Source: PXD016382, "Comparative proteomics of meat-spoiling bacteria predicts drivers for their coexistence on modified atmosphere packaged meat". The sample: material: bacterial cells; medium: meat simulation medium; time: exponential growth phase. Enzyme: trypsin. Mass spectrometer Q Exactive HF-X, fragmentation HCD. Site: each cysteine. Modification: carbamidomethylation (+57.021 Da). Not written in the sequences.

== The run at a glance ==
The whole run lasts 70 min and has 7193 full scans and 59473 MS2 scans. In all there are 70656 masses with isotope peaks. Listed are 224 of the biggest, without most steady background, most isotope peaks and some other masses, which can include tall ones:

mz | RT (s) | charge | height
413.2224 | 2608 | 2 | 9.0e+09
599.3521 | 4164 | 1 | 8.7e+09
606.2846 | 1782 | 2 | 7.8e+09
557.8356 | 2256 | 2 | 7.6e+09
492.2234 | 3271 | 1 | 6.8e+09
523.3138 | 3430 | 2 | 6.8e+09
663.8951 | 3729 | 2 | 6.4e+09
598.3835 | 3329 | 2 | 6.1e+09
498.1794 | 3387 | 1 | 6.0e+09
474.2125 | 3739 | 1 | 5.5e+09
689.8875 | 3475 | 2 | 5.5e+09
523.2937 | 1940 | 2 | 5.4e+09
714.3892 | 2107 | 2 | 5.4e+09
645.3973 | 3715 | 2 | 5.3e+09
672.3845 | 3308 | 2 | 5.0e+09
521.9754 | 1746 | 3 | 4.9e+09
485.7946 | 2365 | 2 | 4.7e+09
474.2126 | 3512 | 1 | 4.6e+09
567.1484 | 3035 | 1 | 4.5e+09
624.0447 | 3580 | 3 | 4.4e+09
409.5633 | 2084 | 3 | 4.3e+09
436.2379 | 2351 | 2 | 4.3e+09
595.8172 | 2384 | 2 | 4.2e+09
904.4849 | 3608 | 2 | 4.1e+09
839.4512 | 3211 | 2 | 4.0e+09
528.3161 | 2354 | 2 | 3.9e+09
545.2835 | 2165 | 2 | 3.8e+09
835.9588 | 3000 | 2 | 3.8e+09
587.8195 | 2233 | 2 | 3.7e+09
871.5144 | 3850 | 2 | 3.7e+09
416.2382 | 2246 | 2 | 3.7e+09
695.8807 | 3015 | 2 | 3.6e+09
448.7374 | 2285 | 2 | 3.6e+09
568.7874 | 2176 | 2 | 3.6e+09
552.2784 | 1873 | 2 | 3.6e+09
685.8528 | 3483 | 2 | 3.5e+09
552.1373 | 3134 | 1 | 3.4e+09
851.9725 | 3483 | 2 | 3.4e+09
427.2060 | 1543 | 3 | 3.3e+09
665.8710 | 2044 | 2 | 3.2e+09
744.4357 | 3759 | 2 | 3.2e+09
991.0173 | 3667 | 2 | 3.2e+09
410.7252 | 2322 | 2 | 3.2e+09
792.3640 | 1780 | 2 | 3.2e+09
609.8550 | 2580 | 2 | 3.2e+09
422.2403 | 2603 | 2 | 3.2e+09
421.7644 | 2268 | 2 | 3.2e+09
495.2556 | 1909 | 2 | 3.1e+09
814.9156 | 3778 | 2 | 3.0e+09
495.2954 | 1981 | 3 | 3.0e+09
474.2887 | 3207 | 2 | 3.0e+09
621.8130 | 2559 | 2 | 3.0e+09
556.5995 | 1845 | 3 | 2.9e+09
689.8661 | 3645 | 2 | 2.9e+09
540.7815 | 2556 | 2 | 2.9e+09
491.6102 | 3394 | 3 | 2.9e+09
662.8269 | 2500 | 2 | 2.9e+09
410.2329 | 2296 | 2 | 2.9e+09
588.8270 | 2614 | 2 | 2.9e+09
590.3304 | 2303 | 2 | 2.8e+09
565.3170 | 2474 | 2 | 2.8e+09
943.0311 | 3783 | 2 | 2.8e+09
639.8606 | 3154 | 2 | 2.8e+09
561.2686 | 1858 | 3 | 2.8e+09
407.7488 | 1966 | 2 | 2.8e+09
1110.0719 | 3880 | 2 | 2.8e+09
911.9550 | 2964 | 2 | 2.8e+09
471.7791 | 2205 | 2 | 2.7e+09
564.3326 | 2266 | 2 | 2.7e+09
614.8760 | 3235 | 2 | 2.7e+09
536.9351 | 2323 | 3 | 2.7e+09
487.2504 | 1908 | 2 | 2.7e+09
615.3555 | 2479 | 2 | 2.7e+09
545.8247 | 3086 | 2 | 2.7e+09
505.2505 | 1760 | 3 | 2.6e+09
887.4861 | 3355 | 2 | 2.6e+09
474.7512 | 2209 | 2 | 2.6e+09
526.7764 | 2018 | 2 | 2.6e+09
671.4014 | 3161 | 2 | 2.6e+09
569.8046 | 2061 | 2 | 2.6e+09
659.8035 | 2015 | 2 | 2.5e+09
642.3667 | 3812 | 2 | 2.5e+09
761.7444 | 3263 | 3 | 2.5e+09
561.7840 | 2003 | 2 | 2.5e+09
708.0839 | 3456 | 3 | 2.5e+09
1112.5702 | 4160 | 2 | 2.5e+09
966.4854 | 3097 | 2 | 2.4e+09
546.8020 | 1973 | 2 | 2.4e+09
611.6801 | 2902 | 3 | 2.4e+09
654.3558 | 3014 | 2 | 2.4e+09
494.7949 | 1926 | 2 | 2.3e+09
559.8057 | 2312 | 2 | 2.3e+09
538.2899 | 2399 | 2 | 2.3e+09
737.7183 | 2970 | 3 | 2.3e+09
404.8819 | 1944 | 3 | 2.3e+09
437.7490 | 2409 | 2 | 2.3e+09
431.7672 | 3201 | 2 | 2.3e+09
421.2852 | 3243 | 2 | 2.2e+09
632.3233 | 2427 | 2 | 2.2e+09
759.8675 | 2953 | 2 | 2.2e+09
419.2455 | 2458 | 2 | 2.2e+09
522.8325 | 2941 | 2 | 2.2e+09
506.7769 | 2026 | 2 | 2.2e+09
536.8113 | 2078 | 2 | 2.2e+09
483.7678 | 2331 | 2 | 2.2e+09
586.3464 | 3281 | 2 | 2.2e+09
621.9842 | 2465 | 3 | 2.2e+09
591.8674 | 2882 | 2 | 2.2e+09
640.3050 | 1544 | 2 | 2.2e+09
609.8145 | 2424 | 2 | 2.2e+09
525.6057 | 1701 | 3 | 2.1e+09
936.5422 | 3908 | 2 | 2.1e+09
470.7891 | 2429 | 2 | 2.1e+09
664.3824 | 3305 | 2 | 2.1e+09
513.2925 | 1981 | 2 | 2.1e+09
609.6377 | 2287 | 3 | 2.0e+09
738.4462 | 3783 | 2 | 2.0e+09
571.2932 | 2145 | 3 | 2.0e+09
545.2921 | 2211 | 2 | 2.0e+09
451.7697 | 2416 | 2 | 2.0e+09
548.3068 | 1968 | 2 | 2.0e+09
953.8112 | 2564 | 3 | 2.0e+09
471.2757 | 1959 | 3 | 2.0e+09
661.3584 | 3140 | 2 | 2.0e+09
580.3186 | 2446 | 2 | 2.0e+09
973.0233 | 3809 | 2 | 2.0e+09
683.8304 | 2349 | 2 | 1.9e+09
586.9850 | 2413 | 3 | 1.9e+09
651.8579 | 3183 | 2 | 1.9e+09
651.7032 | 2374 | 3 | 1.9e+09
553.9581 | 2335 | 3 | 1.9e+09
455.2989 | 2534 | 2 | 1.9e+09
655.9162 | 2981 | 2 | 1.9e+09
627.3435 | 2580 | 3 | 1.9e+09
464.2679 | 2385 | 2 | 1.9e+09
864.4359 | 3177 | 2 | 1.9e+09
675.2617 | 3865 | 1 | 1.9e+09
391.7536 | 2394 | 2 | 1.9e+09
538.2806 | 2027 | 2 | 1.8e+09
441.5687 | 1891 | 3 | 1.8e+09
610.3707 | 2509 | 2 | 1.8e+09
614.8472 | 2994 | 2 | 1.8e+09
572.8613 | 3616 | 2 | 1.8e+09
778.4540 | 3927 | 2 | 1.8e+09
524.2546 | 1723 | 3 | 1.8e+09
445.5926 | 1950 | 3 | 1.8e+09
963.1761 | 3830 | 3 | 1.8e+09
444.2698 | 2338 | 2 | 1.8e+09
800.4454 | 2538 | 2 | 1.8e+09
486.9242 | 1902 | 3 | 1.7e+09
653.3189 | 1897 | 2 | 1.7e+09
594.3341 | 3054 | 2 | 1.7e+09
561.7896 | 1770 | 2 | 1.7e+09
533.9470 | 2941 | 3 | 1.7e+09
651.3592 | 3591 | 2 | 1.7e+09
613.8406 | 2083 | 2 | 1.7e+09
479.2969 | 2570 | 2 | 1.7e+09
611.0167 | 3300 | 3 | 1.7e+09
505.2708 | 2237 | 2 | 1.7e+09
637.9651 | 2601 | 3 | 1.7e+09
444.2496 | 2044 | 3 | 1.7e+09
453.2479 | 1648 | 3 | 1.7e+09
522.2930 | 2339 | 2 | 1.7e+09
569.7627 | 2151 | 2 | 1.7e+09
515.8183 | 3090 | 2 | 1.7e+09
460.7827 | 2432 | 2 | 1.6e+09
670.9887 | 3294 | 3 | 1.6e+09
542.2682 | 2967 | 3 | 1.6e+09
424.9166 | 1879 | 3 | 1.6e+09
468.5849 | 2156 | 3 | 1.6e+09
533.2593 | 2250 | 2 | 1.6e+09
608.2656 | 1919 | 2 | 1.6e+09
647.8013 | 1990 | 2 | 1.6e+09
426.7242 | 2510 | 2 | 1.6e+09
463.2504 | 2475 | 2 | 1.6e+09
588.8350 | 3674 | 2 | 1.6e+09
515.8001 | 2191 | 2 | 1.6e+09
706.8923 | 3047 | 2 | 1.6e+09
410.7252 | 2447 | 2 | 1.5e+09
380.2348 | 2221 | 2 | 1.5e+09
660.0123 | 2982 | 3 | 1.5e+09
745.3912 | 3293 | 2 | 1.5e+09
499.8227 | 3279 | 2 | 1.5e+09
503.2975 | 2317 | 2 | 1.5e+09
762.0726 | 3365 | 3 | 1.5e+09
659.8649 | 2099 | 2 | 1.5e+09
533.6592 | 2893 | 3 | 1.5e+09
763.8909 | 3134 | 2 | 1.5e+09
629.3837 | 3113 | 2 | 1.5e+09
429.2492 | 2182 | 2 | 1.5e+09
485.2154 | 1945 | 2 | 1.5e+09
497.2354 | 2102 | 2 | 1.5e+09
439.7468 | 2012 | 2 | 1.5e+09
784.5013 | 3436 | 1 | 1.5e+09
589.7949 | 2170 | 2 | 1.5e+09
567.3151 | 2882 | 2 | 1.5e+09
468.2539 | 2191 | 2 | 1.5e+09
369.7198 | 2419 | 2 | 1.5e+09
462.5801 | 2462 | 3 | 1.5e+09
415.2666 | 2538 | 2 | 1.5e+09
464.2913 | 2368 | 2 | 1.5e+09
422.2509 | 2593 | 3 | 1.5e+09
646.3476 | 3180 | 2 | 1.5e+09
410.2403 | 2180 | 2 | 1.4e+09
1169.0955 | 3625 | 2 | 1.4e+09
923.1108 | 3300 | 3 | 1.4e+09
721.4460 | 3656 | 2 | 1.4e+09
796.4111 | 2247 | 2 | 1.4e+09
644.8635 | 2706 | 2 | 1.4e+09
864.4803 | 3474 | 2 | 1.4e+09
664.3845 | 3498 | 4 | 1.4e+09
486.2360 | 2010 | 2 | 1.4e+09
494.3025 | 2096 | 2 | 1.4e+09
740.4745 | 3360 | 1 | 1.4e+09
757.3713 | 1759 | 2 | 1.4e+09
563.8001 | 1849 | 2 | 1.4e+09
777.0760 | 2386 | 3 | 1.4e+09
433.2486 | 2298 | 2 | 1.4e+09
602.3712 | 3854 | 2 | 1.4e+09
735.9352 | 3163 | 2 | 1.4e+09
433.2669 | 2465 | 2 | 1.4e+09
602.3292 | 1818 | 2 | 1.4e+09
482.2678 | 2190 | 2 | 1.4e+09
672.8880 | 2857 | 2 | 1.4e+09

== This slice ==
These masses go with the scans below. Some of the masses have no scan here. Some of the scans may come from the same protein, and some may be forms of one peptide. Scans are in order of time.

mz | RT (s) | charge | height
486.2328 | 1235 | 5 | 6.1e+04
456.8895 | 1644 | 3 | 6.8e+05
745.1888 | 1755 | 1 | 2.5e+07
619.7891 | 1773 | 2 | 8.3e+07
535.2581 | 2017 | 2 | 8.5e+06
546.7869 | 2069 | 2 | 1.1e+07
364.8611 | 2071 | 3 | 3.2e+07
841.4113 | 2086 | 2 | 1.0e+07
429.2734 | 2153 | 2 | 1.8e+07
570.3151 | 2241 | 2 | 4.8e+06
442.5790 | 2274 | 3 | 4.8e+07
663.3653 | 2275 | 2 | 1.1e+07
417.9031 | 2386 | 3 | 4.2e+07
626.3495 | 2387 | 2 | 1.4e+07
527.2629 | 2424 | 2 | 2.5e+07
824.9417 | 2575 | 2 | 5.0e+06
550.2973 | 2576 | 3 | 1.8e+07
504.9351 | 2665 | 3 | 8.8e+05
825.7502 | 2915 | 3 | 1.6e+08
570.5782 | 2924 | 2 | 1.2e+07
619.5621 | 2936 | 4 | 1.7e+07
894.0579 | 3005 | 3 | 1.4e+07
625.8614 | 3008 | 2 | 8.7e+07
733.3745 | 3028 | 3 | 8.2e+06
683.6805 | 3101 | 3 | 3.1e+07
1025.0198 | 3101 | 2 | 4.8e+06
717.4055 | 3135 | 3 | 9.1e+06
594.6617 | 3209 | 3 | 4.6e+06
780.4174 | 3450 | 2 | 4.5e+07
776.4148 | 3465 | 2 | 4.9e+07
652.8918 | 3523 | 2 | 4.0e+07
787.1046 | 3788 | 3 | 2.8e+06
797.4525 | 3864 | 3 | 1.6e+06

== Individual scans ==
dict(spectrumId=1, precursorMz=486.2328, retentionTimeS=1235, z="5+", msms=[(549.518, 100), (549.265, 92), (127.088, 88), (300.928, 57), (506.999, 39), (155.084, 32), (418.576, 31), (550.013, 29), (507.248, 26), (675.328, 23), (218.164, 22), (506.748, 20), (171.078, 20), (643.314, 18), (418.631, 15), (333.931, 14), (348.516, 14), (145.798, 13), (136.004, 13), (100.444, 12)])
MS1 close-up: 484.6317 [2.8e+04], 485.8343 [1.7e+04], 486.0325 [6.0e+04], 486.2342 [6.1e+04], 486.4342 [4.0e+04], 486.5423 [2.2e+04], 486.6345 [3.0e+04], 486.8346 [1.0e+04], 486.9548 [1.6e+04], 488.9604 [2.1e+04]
Best match: not identified

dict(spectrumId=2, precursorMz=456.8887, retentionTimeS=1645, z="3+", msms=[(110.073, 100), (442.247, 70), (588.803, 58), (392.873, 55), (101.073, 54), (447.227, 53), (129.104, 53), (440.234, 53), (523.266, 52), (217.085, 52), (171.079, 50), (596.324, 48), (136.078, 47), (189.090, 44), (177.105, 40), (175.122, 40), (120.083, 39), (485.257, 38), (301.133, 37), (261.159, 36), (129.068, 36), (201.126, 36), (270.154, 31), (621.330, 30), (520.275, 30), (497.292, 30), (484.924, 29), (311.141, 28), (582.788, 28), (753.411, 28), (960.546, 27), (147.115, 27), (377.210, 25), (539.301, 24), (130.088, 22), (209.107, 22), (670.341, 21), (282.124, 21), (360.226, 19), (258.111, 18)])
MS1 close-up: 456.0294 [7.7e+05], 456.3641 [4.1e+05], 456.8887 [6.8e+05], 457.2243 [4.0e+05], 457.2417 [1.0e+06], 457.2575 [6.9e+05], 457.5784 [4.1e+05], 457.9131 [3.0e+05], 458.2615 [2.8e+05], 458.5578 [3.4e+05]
Best match: unknown

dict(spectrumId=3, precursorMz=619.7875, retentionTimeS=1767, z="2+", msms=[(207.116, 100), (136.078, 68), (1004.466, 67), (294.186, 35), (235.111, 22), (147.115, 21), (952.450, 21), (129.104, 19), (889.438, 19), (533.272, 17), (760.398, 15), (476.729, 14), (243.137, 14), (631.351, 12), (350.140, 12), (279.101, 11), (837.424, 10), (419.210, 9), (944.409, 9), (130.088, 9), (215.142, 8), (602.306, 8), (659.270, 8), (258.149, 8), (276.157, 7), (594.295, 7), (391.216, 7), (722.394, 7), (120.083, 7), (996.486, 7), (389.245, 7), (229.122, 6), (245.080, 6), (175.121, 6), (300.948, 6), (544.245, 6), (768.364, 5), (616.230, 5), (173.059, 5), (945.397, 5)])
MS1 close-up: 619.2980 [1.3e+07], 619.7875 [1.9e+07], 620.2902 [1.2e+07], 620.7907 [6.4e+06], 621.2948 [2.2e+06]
Best match: AYDEENQIEK, probability 99%
Fragment annotation: y1 (147.115), y2 (276.157), y3 (389.245), y5 (631.351), y6 (760.398), y7 (889.438), y8 (1004.466), b2 (235.111), b3 (350.140), y1-H2O (129.104), y1-NH3 (130.088), y2-H2O (258.149), a2 (207.116), int(IE-CO) (215.142), int(IE) (243.137), int(DE) (245.080), int(YD) (279.101), Y immonium (136.078)

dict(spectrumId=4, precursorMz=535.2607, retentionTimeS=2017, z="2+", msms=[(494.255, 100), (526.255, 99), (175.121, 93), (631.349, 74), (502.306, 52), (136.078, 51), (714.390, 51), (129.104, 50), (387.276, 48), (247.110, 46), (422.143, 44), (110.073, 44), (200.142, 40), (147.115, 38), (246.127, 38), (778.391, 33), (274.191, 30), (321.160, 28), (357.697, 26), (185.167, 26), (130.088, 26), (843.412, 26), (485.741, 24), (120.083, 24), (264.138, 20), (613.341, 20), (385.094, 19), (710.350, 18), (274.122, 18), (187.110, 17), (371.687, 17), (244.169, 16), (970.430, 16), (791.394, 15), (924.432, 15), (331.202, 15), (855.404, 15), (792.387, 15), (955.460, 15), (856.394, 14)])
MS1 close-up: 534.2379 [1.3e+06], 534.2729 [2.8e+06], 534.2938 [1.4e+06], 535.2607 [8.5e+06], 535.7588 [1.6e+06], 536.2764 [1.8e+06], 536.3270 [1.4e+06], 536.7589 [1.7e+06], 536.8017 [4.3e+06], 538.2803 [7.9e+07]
Best match: QYM[Oxidation]EDIVR, probability 99%
Fragment annotation: y1 (175.121), y2 (274.191), y3 (387.276), y4 (502.306), y5 (631.349), y6 (778.391), y5-H2O (613.341), y6-CH4SO (714.390), y7-NH3 (924.432), b2-H2O (274.122), b3-NH3 (422.143), a2 (264.138), parent-H2O^2+ (526.255), Y immonium (136.078)

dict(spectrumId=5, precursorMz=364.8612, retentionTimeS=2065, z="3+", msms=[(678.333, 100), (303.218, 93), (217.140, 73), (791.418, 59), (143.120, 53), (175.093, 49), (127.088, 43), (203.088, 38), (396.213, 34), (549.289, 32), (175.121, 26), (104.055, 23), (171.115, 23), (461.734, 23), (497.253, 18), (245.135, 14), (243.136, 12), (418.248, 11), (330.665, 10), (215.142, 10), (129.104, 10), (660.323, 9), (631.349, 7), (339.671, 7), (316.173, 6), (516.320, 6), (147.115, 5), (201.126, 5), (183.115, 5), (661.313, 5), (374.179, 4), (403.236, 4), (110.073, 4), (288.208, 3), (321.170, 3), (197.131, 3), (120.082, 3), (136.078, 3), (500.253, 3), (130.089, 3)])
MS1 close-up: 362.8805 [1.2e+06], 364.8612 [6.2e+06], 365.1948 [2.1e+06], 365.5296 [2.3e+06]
Best match: VAMIEMDKR, probability 99%
Fragment annotation: y1 (175.121), y2 (303.218), y3 (418.248), y4 (549.289), y5 (678.333), y5^2+ (339.671), y6 (791.418), y6^2+ (396.213), y7^2+ (461.734), y8^2+ (497.253), b2 (171.115), y5-H2O (660.323), y5-H2O^2+ (330.665), a2 (143.120), int(AM-CO) (175.093), int(AM) (203.088), int(IE-CO) (215.142), int(MI-CO) (217.140), int(IE) (243.136), int(MI) (245.135), int(AMI) (316.173), int(MIE) (374.179), M immonium (104.055)

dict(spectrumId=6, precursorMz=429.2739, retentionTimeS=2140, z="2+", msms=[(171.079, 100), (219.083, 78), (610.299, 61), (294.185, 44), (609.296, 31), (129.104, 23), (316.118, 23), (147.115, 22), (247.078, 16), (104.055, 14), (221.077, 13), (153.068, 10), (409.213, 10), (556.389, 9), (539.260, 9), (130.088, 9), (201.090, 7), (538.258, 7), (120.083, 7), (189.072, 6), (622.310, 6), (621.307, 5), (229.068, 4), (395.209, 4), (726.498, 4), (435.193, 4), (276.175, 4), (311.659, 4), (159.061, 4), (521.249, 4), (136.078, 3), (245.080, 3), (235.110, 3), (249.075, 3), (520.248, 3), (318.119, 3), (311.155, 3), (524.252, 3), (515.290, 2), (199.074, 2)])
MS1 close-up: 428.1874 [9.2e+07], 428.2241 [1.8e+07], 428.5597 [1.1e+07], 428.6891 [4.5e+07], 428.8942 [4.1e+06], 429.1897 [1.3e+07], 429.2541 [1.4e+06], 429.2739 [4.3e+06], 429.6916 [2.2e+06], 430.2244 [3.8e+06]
Best match: MGLPAIKK, probability 90%
Fragment annotation: y1 (147.115), y5 (556.389), y7 (726.498), b2 (189.072), y1-NH3 (130.088), M immonium (104.055)

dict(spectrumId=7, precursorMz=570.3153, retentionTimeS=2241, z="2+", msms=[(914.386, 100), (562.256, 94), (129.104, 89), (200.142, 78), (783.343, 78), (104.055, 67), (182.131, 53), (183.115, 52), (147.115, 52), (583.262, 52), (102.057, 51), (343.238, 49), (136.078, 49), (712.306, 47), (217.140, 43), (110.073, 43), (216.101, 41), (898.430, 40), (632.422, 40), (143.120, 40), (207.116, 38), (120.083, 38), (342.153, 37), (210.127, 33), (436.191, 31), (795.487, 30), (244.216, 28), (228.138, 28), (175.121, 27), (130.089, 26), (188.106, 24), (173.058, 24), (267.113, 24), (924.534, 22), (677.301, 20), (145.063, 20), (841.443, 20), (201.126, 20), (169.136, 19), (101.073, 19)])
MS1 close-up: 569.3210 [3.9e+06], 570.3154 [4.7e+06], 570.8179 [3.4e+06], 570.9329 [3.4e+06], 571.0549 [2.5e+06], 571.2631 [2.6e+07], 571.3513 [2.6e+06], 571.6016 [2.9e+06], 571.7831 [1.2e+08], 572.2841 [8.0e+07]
Best match: no peptide assigned

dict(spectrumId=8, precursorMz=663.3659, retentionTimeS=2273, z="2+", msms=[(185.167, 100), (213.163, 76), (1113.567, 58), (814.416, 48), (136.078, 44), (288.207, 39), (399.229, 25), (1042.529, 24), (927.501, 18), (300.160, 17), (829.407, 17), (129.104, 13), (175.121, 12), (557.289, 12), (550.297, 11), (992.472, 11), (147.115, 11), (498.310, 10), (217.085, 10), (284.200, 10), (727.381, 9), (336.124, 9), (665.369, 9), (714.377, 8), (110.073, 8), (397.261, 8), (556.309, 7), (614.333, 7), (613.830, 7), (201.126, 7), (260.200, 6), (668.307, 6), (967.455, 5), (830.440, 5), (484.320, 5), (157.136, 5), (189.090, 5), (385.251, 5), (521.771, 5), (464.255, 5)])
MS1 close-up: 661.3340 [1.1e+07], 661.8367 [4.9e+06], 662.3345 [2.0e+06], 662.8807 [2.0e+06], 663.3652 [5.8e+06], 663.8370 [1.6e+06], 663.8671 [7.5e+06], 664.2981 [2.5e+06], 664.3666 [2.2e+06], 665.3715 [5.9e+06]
Best match: VLADISNDTHLK, probability 99%
Fragment annotation: y1 (147.115), y2 (260.200), y3 (397.261), y4 (498.310), y6 (727.381), y7 (814.416), y8 (927.501), y8^2+ (464.255), y9 (1042.529), y9^2+ (521.771), y10 (1113.567), y10^2+ (557.289), y11^2+ (613.830), b2 (213.163), b3 (284.200), b4 (399.229), y1-H2O (129.104), a2 (185.167), int(DT-CO) (189.090), int(IS) (201.126), int(DT) (217.085), int(LAD) (300.160), H immonium (110.073), y11^2+ iso1 (614.333)

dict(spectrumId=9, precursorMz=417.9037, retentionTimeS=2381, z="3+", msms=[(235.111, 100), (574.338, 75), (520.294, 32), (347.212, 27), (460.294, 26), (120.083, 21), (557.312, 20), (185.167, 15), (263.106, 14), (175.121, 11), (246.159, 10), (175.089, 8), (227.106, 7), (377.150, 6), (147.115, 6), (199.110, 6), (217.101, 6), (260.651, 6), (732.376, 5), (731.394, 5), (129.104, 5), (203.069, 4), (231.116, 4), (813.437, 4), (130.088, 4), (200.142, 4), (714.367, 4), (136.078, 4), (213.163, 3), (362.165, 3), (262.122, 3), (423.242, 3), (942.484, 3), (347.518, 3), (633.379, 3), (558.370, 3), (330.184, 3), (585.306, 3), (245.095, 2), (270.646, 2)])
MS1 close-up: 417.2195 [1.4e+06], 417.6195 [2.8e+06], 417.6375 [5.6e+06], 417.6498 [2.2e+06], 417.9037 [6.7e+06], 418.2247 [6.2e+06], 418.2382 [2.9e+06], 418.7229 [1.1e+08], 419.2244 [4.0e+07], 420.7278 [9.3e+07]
Best match: LVPEVMEHAVK, probability 90%
Fragment annotation: y1 (147.115), y6 (714.367), y7 (813.437), y8 (942.484), b2 (213.163), y1-H2O (129.104), y1-NH3 (130.088), a2 (185.167)

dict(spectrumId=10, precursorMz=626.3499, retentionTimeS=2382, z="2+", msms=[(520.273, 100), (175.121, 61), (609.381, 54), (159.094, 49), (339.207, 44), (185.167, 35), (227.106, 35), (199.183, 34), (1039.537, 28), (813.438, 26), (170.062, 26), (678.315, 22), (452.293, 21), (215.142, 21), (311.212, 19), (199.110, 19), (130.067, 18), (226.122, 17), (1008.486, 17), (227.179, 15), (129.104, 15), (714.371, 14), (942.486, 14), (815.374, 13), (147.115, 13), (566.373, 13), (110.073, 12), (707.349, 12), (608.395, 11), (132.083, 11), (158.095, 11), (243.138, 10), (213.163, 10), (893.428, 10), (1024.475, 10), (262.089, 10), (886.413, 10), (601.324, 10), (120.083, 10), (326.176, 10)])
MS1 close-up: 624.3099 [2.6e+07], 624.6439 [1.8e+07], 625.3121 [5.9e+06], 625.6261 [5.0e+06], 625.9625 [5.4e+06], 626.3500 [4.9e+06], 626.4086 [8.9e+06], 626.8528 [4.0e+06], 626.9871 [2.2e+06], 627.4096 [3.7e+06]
The same neutral mass as scan 9, at another charge and at about the same time. The peaks in common include that scan's b2, y1, y6, y7 and y8.
Best match: LVPEVMEHAVK, probability 99%
Fragment annotation: y1 (147.115), y6 (714.371), y7 (813.438), y8 (942.486), y9 (1039.537), y9^2+ (520.273), b2 (213.163), y1-H2O (129.104), a2 (185.167), int(VPE) (326.176), H immonium (110.073)

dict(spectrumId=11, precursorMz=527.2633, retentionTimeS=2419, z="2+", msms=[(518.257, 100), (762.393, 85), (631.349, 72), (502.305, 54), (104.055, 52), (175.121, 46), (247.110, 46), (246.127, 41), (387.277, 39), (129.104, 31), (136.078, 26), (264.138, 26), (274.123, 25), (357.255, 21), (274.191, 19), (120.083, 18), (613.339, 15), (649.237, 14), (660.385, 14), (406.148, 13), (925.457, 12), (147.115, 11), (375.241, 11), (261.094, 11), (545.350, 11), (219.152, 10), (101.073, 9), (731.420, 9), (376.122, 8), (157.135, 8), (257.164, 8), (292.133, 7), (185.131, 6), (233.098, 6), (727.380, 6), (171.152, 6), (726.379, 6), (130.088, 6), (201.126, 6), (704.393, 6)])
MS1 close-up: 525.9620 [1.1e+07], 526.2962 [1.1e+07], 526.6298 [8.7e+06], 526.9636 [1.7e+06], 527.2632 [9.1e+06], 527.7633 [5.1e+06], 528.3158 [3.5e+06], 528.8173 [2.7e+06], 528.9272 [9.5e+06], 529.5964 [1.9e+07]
Against scan 4, the neutral mass is about 15.99 Da lighter. The peaks in common include that scan's y1, y2, y3, y4 and y5. Shifted by that mass: scan 4's y6 to 762.393.
Best match: QYMEDIVR, probability 99%
Fragment annotation: y1 (175.121), y2 (274.191), y3 (387.277), y4 (502.305), y5 (631.349), y6 (762.393), y7 (925.457), b2 (292.133), y2-NH3 (257.164), y5-H2O (613.339), b2-H2O (274.123), b3-NH3 (406.148), b5-H2O (649.237), a1 (101.073), a2 (264.138), parent-H2O^2+ (518.257), int(ME-CO) (233.098), int(ME) (261.094), int(MED) (376.122), M immonium (104.055), Y immonium (136.078)

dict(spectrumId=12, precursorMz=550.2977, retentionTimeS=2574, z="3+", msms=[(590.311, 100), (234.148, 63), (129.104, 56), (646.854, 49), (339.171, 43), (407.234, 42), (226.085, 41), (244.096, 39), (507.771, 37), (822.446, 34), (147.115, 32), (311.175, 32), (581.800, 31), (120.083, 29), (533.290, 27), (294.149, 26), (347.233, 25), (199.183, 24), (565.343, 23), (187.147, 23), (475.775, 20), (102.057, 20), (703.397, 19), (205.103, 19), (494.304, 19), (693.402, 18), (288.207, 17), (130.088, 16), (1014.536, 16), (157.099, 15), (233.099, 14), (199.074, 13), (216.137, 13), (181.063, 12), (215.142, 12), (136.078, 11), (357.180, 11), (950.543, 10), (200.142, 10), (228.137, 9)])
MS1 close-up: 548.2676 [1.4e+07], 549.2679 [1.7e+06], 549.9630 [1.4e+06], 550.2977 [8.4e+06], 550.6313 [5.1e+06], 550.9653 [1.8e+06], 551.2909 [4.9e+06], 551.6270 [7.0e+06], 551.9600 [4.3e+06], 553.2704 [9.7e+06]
Best match: ENLINDKEQAFLSK, probability 99%
Fragment annotation: y1 (147.115), y2 (234.148), y3 (347.233), y4 (494.304), y5 (565.343), y6 (693.402), y7 (822.446), y8 (950.543), y8^2+ (475.775), y9^2+ (533.290), y10^2+ (590.311), y11^2+ (646.854), y12^2+ (703.397), b2 (244.096), b3 (357.180), y1-H2O (129.104), y1-NH3 (130.088), y2-H2O (216.137), y10-NH3^2+ (581.800), b2-H2O (226.085), b3-H2O (339.171), a1 (102.057), int(NL-CO) (200.142), int(NL) (228.137), F immonium (120.083)

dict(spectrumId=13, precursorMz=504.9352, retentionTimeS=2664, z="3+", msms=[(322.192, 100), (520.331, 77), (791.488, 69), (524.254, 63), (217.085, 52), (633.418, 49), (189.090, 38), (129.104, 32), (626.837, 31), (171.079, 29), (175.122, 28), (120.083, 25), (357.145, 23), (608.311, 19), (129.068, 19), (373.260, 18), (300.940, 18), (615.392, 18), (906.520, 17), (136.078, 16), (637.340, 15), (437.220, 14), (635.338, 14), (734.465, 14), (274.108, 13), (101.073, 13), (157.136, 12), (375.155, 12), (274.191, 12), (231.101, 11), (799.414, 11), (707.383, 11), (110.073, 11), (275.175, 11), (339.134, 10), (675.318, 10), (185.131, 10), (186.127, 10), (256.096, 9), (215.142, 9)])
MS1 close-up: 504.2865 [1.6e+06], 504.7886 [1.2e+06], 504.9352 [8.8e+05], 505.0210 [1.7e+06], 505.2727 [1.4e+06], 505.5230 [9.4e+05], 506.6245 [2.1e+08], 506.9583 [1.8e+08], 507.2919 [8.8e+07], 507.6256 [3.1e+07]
Best match: EEPTHVLVAFDAGK, probability 60%
Fragment annotation: y3 (275.175), y6 (608.311), y7 (707.383), b6-H2O (675.318), a2 (231.101), H immonium (110.073), F immonium (120.083)

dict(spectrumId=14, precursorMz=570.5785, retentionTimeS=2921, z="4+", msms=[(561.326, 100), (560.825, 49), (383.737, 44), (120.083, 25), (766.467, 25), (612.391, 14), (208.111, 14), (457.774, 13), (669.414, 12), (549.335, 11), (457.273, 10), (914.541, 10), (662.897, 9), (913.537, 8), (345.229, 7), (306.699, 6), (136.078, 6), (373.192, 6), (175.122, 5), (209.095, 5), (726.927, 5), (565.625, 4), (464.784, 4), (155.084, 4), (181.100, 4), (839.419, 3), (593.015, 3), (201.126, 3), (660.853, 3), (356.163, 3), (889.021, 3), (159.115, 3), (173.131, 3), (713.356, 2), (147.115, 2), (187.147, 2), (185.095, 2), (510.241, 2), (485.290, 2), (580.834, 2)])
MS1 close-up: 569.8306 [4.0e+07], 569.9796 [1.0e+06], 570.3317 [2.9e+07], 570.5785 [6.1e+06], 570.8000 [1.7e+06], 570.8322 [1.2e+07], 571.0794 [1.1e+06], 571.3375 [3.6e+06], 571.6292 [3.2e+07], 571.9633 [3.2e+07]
Best match: LSSVDPNLQNIPIRLEEGRK selected as M+1, probability 90%
Fragment annotation: y1 (147.115), y9^2+ (549.335), y11^2+ (662.897), y12^2+ (726.927), y15^2+ (889.021), y15^3+ (593.015), b2 (201.126), b7 (713.356), a2 (173.131)

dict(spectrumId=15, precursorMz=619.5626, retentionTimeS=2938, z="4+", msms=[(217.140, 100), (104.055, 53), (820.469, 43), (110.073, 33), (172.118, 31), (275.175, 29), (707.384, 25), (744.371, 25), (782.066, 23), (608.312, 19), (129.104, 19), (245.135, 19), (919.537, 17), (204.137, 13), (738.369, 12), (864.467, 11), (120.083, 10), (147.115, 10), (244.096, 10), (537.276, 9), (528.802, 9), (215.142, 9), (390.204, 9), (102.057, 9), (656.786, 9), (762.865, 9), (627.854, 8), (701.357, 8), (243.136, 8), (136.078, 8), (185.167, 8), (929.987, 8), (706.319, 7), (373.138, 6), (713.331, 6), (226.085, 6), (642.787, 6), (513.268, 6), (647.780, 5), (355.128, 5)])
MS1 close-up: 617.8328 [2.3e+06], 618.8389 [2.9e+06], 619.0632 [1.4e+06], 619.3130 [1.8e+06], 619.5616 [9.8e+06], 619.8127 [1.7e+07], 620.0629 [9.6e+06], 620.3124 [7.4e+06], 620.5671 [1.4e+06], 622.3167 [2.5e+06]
Best match: MLENEMSKEEPTHVLVAFDAGK, probability 99%
Fragment annotation: y1 (147.115), y2 (204.137), y3 (275.175), y4 (390.204), y5 (537.276), y6 (608.312), y7 (707.384), y8 (820.469), y9 (919.537), y10^2+ (528.802), y12^2+ (627.854), y16^2+ (864.467), y17^2+ (929.987), y19^3+ (701.357), y20^3+ (744.371), y21^3+ (782.066), b2 (245.135), y1-H2O (129.104), a2 (217.140), int(LE-CO) (215.142), int(EN-H2O) (226.085), int(LE) (243.136), int(EN) (244.096), int(ENE-H2O) (355.128), int(ENE) (373.138), E immonium (102.057), M immonium (104.055), H immonium (110.073), F immonium (120.083)

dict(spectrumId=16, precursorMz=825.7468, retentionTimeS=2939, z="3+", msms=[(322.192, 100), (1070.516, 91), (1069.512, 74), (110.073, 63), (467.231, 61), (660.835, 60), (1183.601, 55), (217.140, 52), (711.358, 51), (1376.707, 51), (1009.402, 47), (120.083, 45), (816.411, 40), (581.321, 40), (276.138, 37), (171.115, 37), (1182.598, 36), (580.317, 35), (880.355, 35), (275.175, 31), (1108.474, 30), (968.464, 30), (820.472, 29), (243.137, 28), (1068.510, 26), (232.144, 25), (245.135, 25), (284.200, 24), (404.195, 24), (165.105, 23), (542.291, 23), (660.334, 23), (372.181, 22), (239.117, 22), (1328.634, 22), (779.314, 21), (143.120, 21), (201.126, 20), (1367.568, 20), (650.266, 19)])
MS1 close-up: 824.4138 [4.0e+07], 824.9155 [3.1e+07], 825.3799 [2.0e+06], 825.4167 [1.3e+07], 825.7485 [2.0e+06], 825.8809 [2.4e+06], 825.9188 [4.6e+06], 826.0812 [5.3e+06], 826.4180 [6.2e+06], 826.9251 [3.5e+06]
Same neutral mass as scan 15, at another charge and at about the same time. Shared peaks include that scan's b2, y3 and y8.
Best match: MLENEMSKEEPTHVLVAFDAGK, probability 60%
Fragment annotation: y3 (275.175), y8 (820.472), b2 (245.135), y4-H2O (372.181), a2 (217.140), H immonium (110.073), F immonium (120.083)

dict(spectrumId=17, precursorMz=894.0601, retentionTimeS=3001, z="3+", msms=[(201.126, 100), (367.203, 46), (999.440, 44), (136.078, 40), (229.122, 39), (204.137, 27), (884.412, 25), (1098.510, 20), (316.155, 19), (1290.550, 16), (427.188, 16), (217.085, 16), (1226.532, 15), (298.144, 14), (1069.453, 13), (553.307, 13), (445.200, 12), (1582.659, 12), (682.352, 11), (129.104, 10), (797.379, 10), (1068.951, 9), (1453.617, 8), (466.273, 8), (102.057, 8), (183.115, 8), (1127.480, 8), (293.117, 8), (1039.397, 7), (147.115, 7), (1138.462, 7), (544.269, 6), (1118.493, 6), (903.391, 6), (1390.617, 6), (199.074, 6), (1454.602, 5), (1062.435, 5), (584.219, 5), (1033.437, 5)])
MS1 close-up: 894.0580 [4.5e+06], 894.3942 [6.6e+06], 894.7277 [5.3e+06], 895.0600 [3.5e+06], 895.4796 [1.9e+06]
Best match: DLSEVAMEHDYYEVDSDESVYGK, probability 99%
Fragment annotation: y1 (147.115), y2 (204.137), y3 (367.203), y4 (466.273), y5 (553.307), y6 (682.352), y7 (797.379), y8 (884.412), y9 (999.440), y10 (1098.510), y12 (1390.617), y15^2+ (903.391), y17^2+ (1033.437), y18^2+ (1068.951), y19^2+ (1118.493), y21^2+ (1226.532), b2 (229.122), b3 (316.155), b4 (445.200), b5 (544.269), b10 (1127.480), b11 (1290.550), b12 (1453.617), b13 (1582.659), y1-H2O (129.104), b3-H2O (298.144), b4-H2O (427.188), a2 (201.126), int(SE-H2O) (199.074), int(SE) (217.085), int(YE) (293.117), E immonium (102.057), Y immonium (136.078), y18^2+ iso1 (1069.453)

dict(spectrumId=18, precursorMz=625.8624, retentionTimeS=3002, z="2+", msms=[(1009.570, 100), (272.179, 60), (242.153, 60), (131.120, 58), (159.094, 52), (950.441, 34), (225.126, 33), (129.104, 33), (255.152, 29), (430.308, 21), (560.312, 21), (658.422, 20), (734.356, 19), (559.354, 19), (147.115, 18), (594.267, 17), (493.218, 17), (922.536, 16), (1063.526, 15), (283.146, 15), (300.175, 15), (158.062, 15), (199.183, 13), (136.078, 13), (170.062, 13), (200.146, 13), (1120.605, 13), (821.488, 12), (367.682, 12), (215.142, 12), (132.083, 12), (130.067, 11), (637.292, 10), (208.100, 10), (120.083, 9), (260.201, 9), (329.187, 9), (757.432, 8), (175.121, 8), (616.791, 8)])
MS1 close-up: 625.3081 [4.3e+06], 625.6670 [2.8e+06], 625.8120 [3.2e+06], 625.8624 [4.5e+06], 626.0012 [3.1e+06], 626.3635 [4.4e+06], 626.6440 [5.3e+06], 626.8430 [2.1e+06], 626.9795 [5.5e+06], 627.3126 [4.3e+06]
Best match: IQSTYVEGLLK, probability 99%
Fragment annotation: y1 (147.115), y2 (260.201), y4 (430.308), y5 (559.354), y6 (658.422), y7 (821.488), y8 (922.536), y9 (1009.570), b2 (242.153), b3 (329.187), y1-H2O (129.104), y10-NH3 (1120.605), y10-H2O^2+ (560.312), b2-NH3 (225.126), Y immonium (136.078)

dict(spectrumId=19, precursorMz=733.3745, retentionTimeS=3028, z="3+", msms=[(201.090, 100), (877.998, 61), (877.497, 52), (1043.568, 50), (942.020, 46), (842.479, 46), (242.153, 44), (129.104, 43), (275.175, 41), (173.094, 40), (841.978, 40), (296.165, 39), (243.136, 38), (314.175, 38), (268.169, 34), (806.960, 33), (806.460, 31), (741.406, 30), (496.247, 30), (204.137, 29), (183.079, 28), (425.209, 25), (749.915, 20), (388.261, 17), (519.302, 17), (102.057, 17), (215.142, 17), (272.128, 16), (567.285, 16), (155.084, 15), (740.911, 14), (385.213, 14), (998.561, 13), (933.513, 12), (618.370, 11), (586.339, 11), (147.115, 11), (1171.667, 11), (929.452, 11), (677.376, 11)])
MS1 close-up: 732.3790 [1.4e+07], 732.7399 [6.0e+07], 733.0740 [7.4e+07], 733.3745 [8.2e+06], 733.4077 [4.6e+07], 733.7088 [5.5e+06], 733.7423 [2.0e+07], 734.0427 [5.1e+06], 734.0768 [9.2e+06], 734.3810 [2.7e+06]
Best match: LQVPLKVDSNYGDSWYDAK, probability 60%
Fragment annotation: y1 (147.115), y4 (496.247), y16^2+ (929.452), b2 (242.153)

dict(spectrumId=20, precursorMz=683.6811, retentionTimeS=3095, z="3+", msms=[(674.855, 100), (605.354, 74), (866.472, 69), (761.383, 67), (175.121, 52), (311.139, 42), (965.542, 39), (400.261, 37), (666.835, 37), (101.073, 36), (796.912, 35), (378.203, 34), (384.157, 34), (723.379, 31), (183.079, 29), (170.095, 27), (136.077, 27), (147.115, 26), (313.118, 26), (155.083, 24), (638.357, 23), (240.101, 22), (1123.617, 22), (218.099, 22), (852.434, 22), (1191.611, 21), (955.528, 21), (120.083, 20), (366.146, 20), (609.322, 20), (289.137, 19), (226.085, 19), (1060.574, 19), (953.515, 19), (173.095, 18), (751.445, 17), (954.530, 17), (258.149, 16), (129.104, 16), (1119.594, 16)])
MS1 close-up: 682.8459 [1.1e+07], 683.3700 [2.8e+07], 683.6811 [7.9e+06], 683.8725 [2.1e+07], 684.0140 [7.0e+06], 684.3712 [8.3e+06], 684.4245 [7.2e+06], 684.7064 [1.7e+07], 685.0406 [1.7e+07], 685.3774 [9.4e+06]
Best match: EAQQFIDTYFDKYPGVK, probability 90%
Fragment annotation: y1 (147.115), y4 (400.261), y8 (953.515), y10^2+ (609.322), y11^2+ (666.835), y12^2+ (723.379), y13^2+ (796.912), y1-H2O (129.104), y14-NH3^2+ (852.434), b2-H2O (183.079), b3-H2O (311.139), a2 (173.095), Q immonium (101.073), F immonium (120.083), Y immonium (136.077)

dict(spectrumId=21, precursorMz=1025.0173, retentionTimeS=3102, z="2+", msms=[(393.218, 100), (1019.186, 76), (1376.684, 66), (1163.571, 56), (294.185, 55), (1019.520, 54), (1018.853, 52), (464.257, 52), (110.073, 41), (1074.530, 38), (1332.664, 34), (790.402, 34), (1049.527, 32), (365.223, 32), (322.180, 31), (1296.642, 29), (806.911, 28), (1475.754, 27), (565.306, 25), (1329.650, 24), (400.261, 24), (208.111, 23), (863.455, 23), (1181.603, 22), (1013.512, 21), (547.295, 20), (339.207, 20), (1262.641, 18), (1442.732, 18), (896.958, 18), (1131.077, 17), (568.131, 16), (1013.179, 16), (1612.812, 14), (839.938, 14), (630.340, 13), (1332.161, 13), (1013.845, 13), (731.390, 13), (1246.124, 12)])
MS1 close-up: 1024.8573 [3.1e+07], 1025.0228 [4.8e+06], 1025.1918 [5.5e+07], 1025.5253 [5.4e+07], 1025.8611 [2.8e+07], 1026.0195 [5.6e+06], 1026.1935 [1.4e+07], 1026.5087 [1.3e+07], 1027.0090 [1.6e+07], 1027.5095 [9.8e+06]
Best match: EAQQFIDTYFDKYPGVK, probability 60%
Fragment annotation: y4 (400.261), y11 (1332.664)

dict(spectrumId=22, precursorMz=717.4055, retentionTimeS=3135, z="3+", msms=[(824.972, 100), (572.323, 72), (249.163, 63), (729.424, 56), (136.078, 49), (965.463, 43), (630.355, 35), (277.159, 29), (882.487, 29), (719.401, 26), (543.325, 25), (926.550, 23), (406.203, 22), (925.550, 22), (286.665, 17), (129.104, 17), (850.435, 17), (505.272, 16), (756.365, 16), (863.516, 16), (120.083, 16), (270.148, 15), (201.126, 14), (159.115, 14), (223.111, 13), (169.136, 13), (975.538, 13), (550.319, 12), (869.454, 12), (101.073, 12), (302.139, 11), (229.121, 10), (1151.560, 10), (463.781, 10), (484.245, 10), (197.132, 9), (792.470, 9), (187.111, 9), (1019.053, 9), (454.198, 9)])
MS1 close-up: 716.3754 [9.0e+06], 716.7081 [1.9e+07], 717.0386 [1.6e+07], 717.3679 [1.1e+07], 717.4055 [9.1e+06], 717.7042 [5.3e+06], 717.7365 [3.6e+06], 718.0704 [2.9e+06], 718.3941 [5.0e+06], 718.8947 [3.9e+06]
Best match: LSSVDPNLQNIPIRLEEGR, probability 90%
Fragment annotation: y14^2+ (824.972), y15^2+ (882.487), y17^2+ (975.538), y18^2+ (1019.053), b2 (201.126), b3-H2O (270.148), b5-H2O (484.245), int(SVD) (302.139), Q immonium (101.073)
Another precursor seems to contribute: SYKVDYLQSVDMFPQTAR, charge 3, m/z 716.70; its peaks: y5 (572.323), b6 (756.365), y7 (850.435), b7 (869.454), y8 (965.463), y10 (1151.560)

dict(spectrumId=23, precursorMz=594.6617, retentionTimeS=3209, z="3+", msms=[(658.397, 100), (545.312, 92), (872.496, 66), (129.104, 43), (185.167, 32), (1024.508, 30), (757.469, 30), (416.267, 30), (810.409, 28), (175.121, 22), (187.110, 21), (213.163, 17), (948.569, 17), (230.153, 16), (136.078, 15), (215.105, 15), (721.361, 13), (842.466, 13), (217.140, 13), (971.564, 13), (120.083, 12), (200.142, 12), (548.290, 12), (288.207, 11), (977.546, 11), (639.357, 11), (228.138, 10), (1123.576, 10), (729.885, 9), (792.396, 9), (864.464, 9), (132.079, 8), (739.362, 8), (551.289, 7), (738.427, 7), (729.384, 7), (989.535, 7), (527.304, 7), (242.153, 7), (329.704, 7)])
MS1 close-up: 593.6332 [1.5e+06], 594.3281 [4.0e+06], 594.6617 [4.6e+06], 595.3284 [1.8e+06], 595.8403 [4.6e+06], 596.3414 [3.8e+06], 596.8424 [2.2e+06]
Best match: TKTGYSTAVDVLEQLR selected as M+1, probability 99%
Fragment annotation: y1 (175.121), y2 (288.207), y3 (416.267), y4 (545.312), y5 (658.397), y5^2+ (329.704), y6 (757.469), y7 (872.496), y8 (971.564), b2 (230.153), b5 (551.289), b8 (810.409), b10 (1024.508), b11 (1123.576), y4-H2O (527.304), b7-H2O (721.361), b8-H2O (792.396), int(VL-CO) (185.167), int(VD-CO) (187.110), int(VL) (213.163), int(VD) (215.105), int(QL) (242.153), Y immonium (136.078)

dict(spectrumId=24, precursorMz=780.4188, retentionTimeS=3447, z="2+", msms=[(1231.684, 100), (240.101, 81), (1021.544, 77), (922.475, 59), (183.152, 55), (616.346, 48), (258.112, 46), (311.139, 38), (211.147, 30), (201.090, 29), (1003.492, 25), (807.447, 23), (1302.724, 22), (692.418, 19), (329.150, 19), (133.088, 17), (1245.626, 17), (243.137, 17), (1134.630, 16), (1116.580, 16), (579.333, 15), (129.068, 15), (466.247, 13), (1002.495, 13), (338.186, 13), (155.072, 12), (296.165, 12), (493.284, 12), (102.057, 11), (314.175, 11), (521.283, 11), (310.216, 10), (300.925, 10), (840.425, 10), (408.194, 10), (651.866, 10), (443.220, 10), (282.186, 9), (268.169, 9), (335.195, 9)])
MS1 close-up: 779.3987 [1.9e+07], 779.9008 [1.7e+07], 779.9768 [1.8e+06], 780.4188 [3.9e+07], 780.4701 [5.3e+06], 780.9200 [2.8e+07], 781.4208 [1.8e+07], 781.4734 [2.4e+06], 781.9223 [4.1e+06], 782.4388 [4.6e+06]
Best match: EQAPIVDDILQYR, probability 99%
Fragment annotation: y2 (338.186), y3 (466.247), y4 (579.333), y5 (692.418), y6 (807.447), y7 (922.475), y8 (1021.544), y9 (1134.630), y10 (1231.684), y10^2+ (616.346), y11 (1302.724), y11^2+ (651.866), b2 (258.112), b3 (329.150), b2-H2O (240.101), b3-H2O (311.139), b4-H2O (408.194), b5-H2O (521.283), a1 (102.057), int(PI-CO) (183.152), int(PI) (211.147), int(API) (282.186), int(PIV) (310.216)
Another precursor seems to contribute: EAIELYEEVFSTK, charge 2, m/z 779.40; its peaks: b2 (201.090), b3 (314.175), y3 (335.195), b4 (443.220), y8 (1002.495)

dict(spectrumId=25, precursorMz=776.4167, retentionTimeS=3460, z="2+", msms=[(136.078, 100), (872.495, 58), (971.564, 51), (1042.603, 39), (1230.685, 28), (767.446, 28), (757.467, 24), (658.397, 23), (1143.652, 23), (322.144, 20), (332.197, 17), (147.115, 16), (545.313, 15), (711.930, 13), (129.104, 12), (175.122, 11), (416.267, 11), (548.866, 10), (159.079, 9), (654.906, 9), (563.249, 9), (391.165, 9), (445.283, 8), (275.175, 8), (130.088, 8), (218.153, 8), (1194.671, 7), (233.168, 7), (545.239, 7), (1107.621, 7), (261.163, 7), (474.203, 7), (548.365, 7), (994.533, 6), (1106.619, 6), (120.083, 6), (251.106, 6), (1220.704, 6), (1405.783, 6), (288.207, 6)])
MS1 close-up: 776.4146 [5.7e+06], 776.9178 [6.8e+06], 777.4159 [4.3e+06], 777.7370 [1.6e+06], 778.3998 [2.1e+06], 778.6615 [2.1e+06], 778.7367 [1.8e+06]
Best match: TGYSTAVDVLEQLR, probability 99%
Fragment annotation: y1 (175.122), y2 (288.207), y3 (416.267), y4 (545.313), y5 (658.397), y6 (757.467), y7 (872.495), y8 (971.564), y9 (1042.603), y10 (1143.652), y11 (1230.685), b2 (159.079), b3 (322.144), b4-H2O (391.165), b6-H2O (563.249), int(YS) (251.106), Y immonium (136.078)

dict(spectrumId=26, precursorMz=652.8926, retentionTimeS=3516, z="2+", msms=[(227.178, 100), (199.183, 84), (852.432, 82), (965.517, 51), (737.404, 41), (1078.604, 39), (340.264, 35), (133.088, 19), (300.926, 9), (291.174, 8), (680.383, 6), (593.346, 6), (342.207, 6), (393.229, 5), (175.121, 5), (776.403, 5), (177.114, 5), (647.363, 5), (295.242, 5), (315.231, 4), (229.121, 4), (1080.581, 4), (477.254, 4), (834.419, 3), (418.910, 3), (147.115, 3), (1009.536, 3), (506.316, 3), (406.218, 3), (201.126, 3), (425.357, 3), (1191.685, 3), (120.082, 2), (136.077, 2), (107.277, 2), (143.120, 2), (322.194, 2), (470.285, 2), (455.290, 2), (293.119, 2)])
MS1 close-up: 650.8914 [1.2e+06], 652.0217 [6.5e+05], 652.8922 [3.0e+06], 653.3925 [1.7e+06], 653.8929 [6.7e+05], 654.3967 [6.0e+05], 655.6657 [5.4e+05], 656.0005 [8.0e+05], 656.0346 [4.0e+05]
Best match: LLLIDGSSIAFR, probability 99%
Fragment annotation: y1 (175.121), y2 (322.194), y3 (393.229), y4 (506.316), y5 (593.346), y6 (680.383), y7 (737.404), y8 (852.432), y9 (965.517), y10 (1078.604), y11 (1191.685), b2 (227.178), b3 (340.264), y8-H2O (834.419), a2 (199.183), int(SI) (201.126), int(ID) (229.121), int(LID) (342.207), int(LLID) (455.290), F immonium (120.082)
Another precursor seems to contribute: SMIGHLLGAAGAVEGIACVK, charge 3, m/z 652.02; its peaks: y1 (147.115), y3 (406.218), y4 (477.254), y6 (647.363), y7 (776.403)

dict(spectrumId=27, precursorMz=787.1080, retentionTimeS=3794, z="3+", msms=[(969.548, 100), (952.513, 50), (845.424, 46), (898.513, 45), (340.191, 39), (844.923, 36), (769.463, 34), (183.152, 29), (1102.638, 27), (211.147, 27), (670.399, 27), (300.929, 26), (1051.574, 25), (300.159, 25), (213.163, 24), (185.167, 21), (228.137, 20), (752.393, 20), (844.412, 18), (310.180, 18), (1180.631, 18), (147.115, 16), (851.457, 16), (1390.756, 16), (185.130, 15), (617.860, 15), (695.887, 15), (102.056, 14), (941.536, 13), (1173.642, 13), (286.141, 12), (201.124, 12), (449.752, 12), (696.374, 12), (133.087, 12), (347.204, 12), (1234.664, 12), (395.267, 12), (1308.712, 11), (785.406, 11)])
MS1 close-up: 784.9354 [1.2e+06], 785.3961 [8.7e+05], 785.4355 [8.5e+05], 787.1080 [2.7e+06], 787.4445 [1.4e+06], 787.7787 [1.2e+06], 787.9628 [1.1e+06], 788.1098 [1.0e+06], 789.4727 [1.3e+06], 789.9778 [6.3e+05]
Best match: RLATIDVEAPLEVTVDDLVYK, probability 99%
Fragment annotation: y1 (147.115), y2 (310.180), y6 (752.393), y7 (851.457), y8 (952.513), y9 (1051.574), y10 (1180.631), y12 (1390.756), y12^2+ (695.887), b6 (670.399), b7 (769.463), b8 (898.513), b8^2+ (449.752), b9 (969.548), b12 (1308.712), int(PL-CO) (183.152), int(LA) (185.130), int(LV-CO) (185.167), int(VT) (201.124), int(PL) (211.147), int(LV) (213.163), int(VEA) (300.159), int(PLE) (340.191), E immonium (102.056)

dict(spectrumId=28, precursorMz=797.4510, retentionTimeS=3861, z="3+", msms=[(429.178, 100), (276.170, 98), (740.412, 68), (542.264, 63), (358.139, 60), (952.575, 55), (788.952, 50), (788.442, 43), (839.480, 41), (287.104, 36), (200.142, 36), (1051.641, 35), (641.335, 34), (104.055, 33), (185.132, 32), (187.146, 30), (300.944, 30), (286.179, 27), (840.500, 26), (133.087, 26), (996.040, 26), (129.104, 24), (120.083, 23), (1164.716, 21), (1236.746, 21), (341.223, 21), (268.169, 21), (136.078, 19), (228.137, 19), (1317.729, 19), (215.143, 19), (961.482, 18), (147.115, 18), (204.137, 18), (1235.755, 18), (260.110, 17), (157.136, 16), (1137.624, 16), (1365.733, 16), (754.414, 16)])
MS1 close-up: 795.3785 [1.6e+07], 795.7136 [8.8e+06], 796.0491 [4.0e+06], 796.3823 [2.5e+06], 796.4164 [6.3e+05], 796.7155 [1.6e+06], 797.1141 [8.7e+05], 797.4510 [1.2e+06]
Best match: LATIDVEAPLEVTVDDLVYKGK selected as M+2, probability 90%
Fragment annotation: y1 (147.115), y2 (204.137), y10 (1137.624), y12 (1365.733), y14^2+ (788.442), b2 (185.132), b3 (286.179), y1-H2O (129.104), b3-H2O (268.169), a2 (157.136), Y immonium (136.078)

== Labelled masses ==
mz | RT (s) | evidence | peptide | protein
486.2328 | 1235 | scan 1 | unknown | -
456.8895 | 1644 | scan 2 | unknown | -
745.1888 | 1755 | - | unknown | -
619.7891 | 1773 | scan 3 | AYDEENQIEK | polA
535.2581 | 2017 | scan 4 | QYM[Oxidation]EDIVR | polA
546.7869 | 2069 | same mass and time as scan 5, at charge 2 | VAMIEMDKR | polA
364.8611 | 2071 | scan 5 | VAMIEMDKR | polA
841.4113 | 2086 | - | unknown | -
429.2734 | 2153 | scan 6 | MGLPAIKK | polA
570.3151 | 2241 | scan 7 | unknown | -
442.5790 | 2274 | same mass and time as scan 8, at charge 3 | VLADISNDTHLK | polA
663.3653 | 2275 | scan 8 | VLADISNDTHLK | polA
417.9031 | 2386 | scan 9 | LVPEVMEHAVK | polA
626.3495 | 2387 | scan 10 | LVPEVMEHAVK | polA
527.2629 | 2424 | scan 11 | QYMEDIVR | polA
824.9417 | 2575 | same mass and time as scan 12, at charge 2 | ENLINDKEQAFLSK | polA
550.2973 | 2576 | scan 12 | ENLINDKEQAFLSK | polA
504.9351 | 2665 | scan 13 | EEPTHVLVAFDAGK (uncertain) | polA, if the peptide is right
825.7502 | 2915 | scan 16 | MLENEMSKEEPTHVLVAFDAGK (uncertain) | polA, if the peptide is right
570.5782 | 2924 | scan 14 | LSSVDPNLQNIPIRLEEGRK selected as M+1 | polA
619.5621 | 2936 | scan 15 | MLENEMSKEEPTHVLVAFDAGK | polA
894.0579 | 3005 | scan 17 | DLSEVAMEHDYYEVDSDESVYGK | polA
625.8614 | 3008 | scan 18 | IQSTYVEGLLK | polA
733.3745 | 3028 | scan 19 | LQVPLKVDSNYGDSWYDAK (uncertain) | polA, if the peptide is right
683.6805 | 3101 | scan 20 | EAQQFIDTYFDKYPGVK | polA
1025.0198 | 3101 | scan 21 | EAQQFIDTYFDKYPGVK (uncertain) | polA, if the peptide is right
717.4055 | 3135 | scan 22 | LSSVDPNLQNIPIRLEEGR | polA
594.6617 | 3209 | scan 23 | TKTGYSTAVDVLEQLR selected as M+1 | polA
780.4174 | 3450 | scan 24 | EQAPIVDDILQYR | polA
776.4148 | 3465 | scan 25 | TGYSTAVDVLEQLR | polA
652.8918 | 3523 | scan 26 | LLLIDGSSIAFR | polA
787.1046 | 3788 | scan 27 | RLATIDVEAPLEVTVDDLVYK | polA
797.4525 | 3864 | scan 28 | LATIDVEAPLEVTVDDLVYKGK selected as M+2 | polA

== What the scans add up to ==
- Scans 3, 4, 5, 6, 8, 9, 10, 11, 12, 14, 15, 17, 18, 20, 22, 23, 24, 25, 26, 27 and 28: 19 peptides of DNA polymerase I (polA, A0AAW8R8W9). These scans cover residues 7-18, 47-68, 234-270, 295-304, 417-439, 551-587, 592-602, 625-644, 670-681, 741-765, 816-824 and 857-867 of its 886 residues. Scans 13, 16, 19 and 21 may belong here too.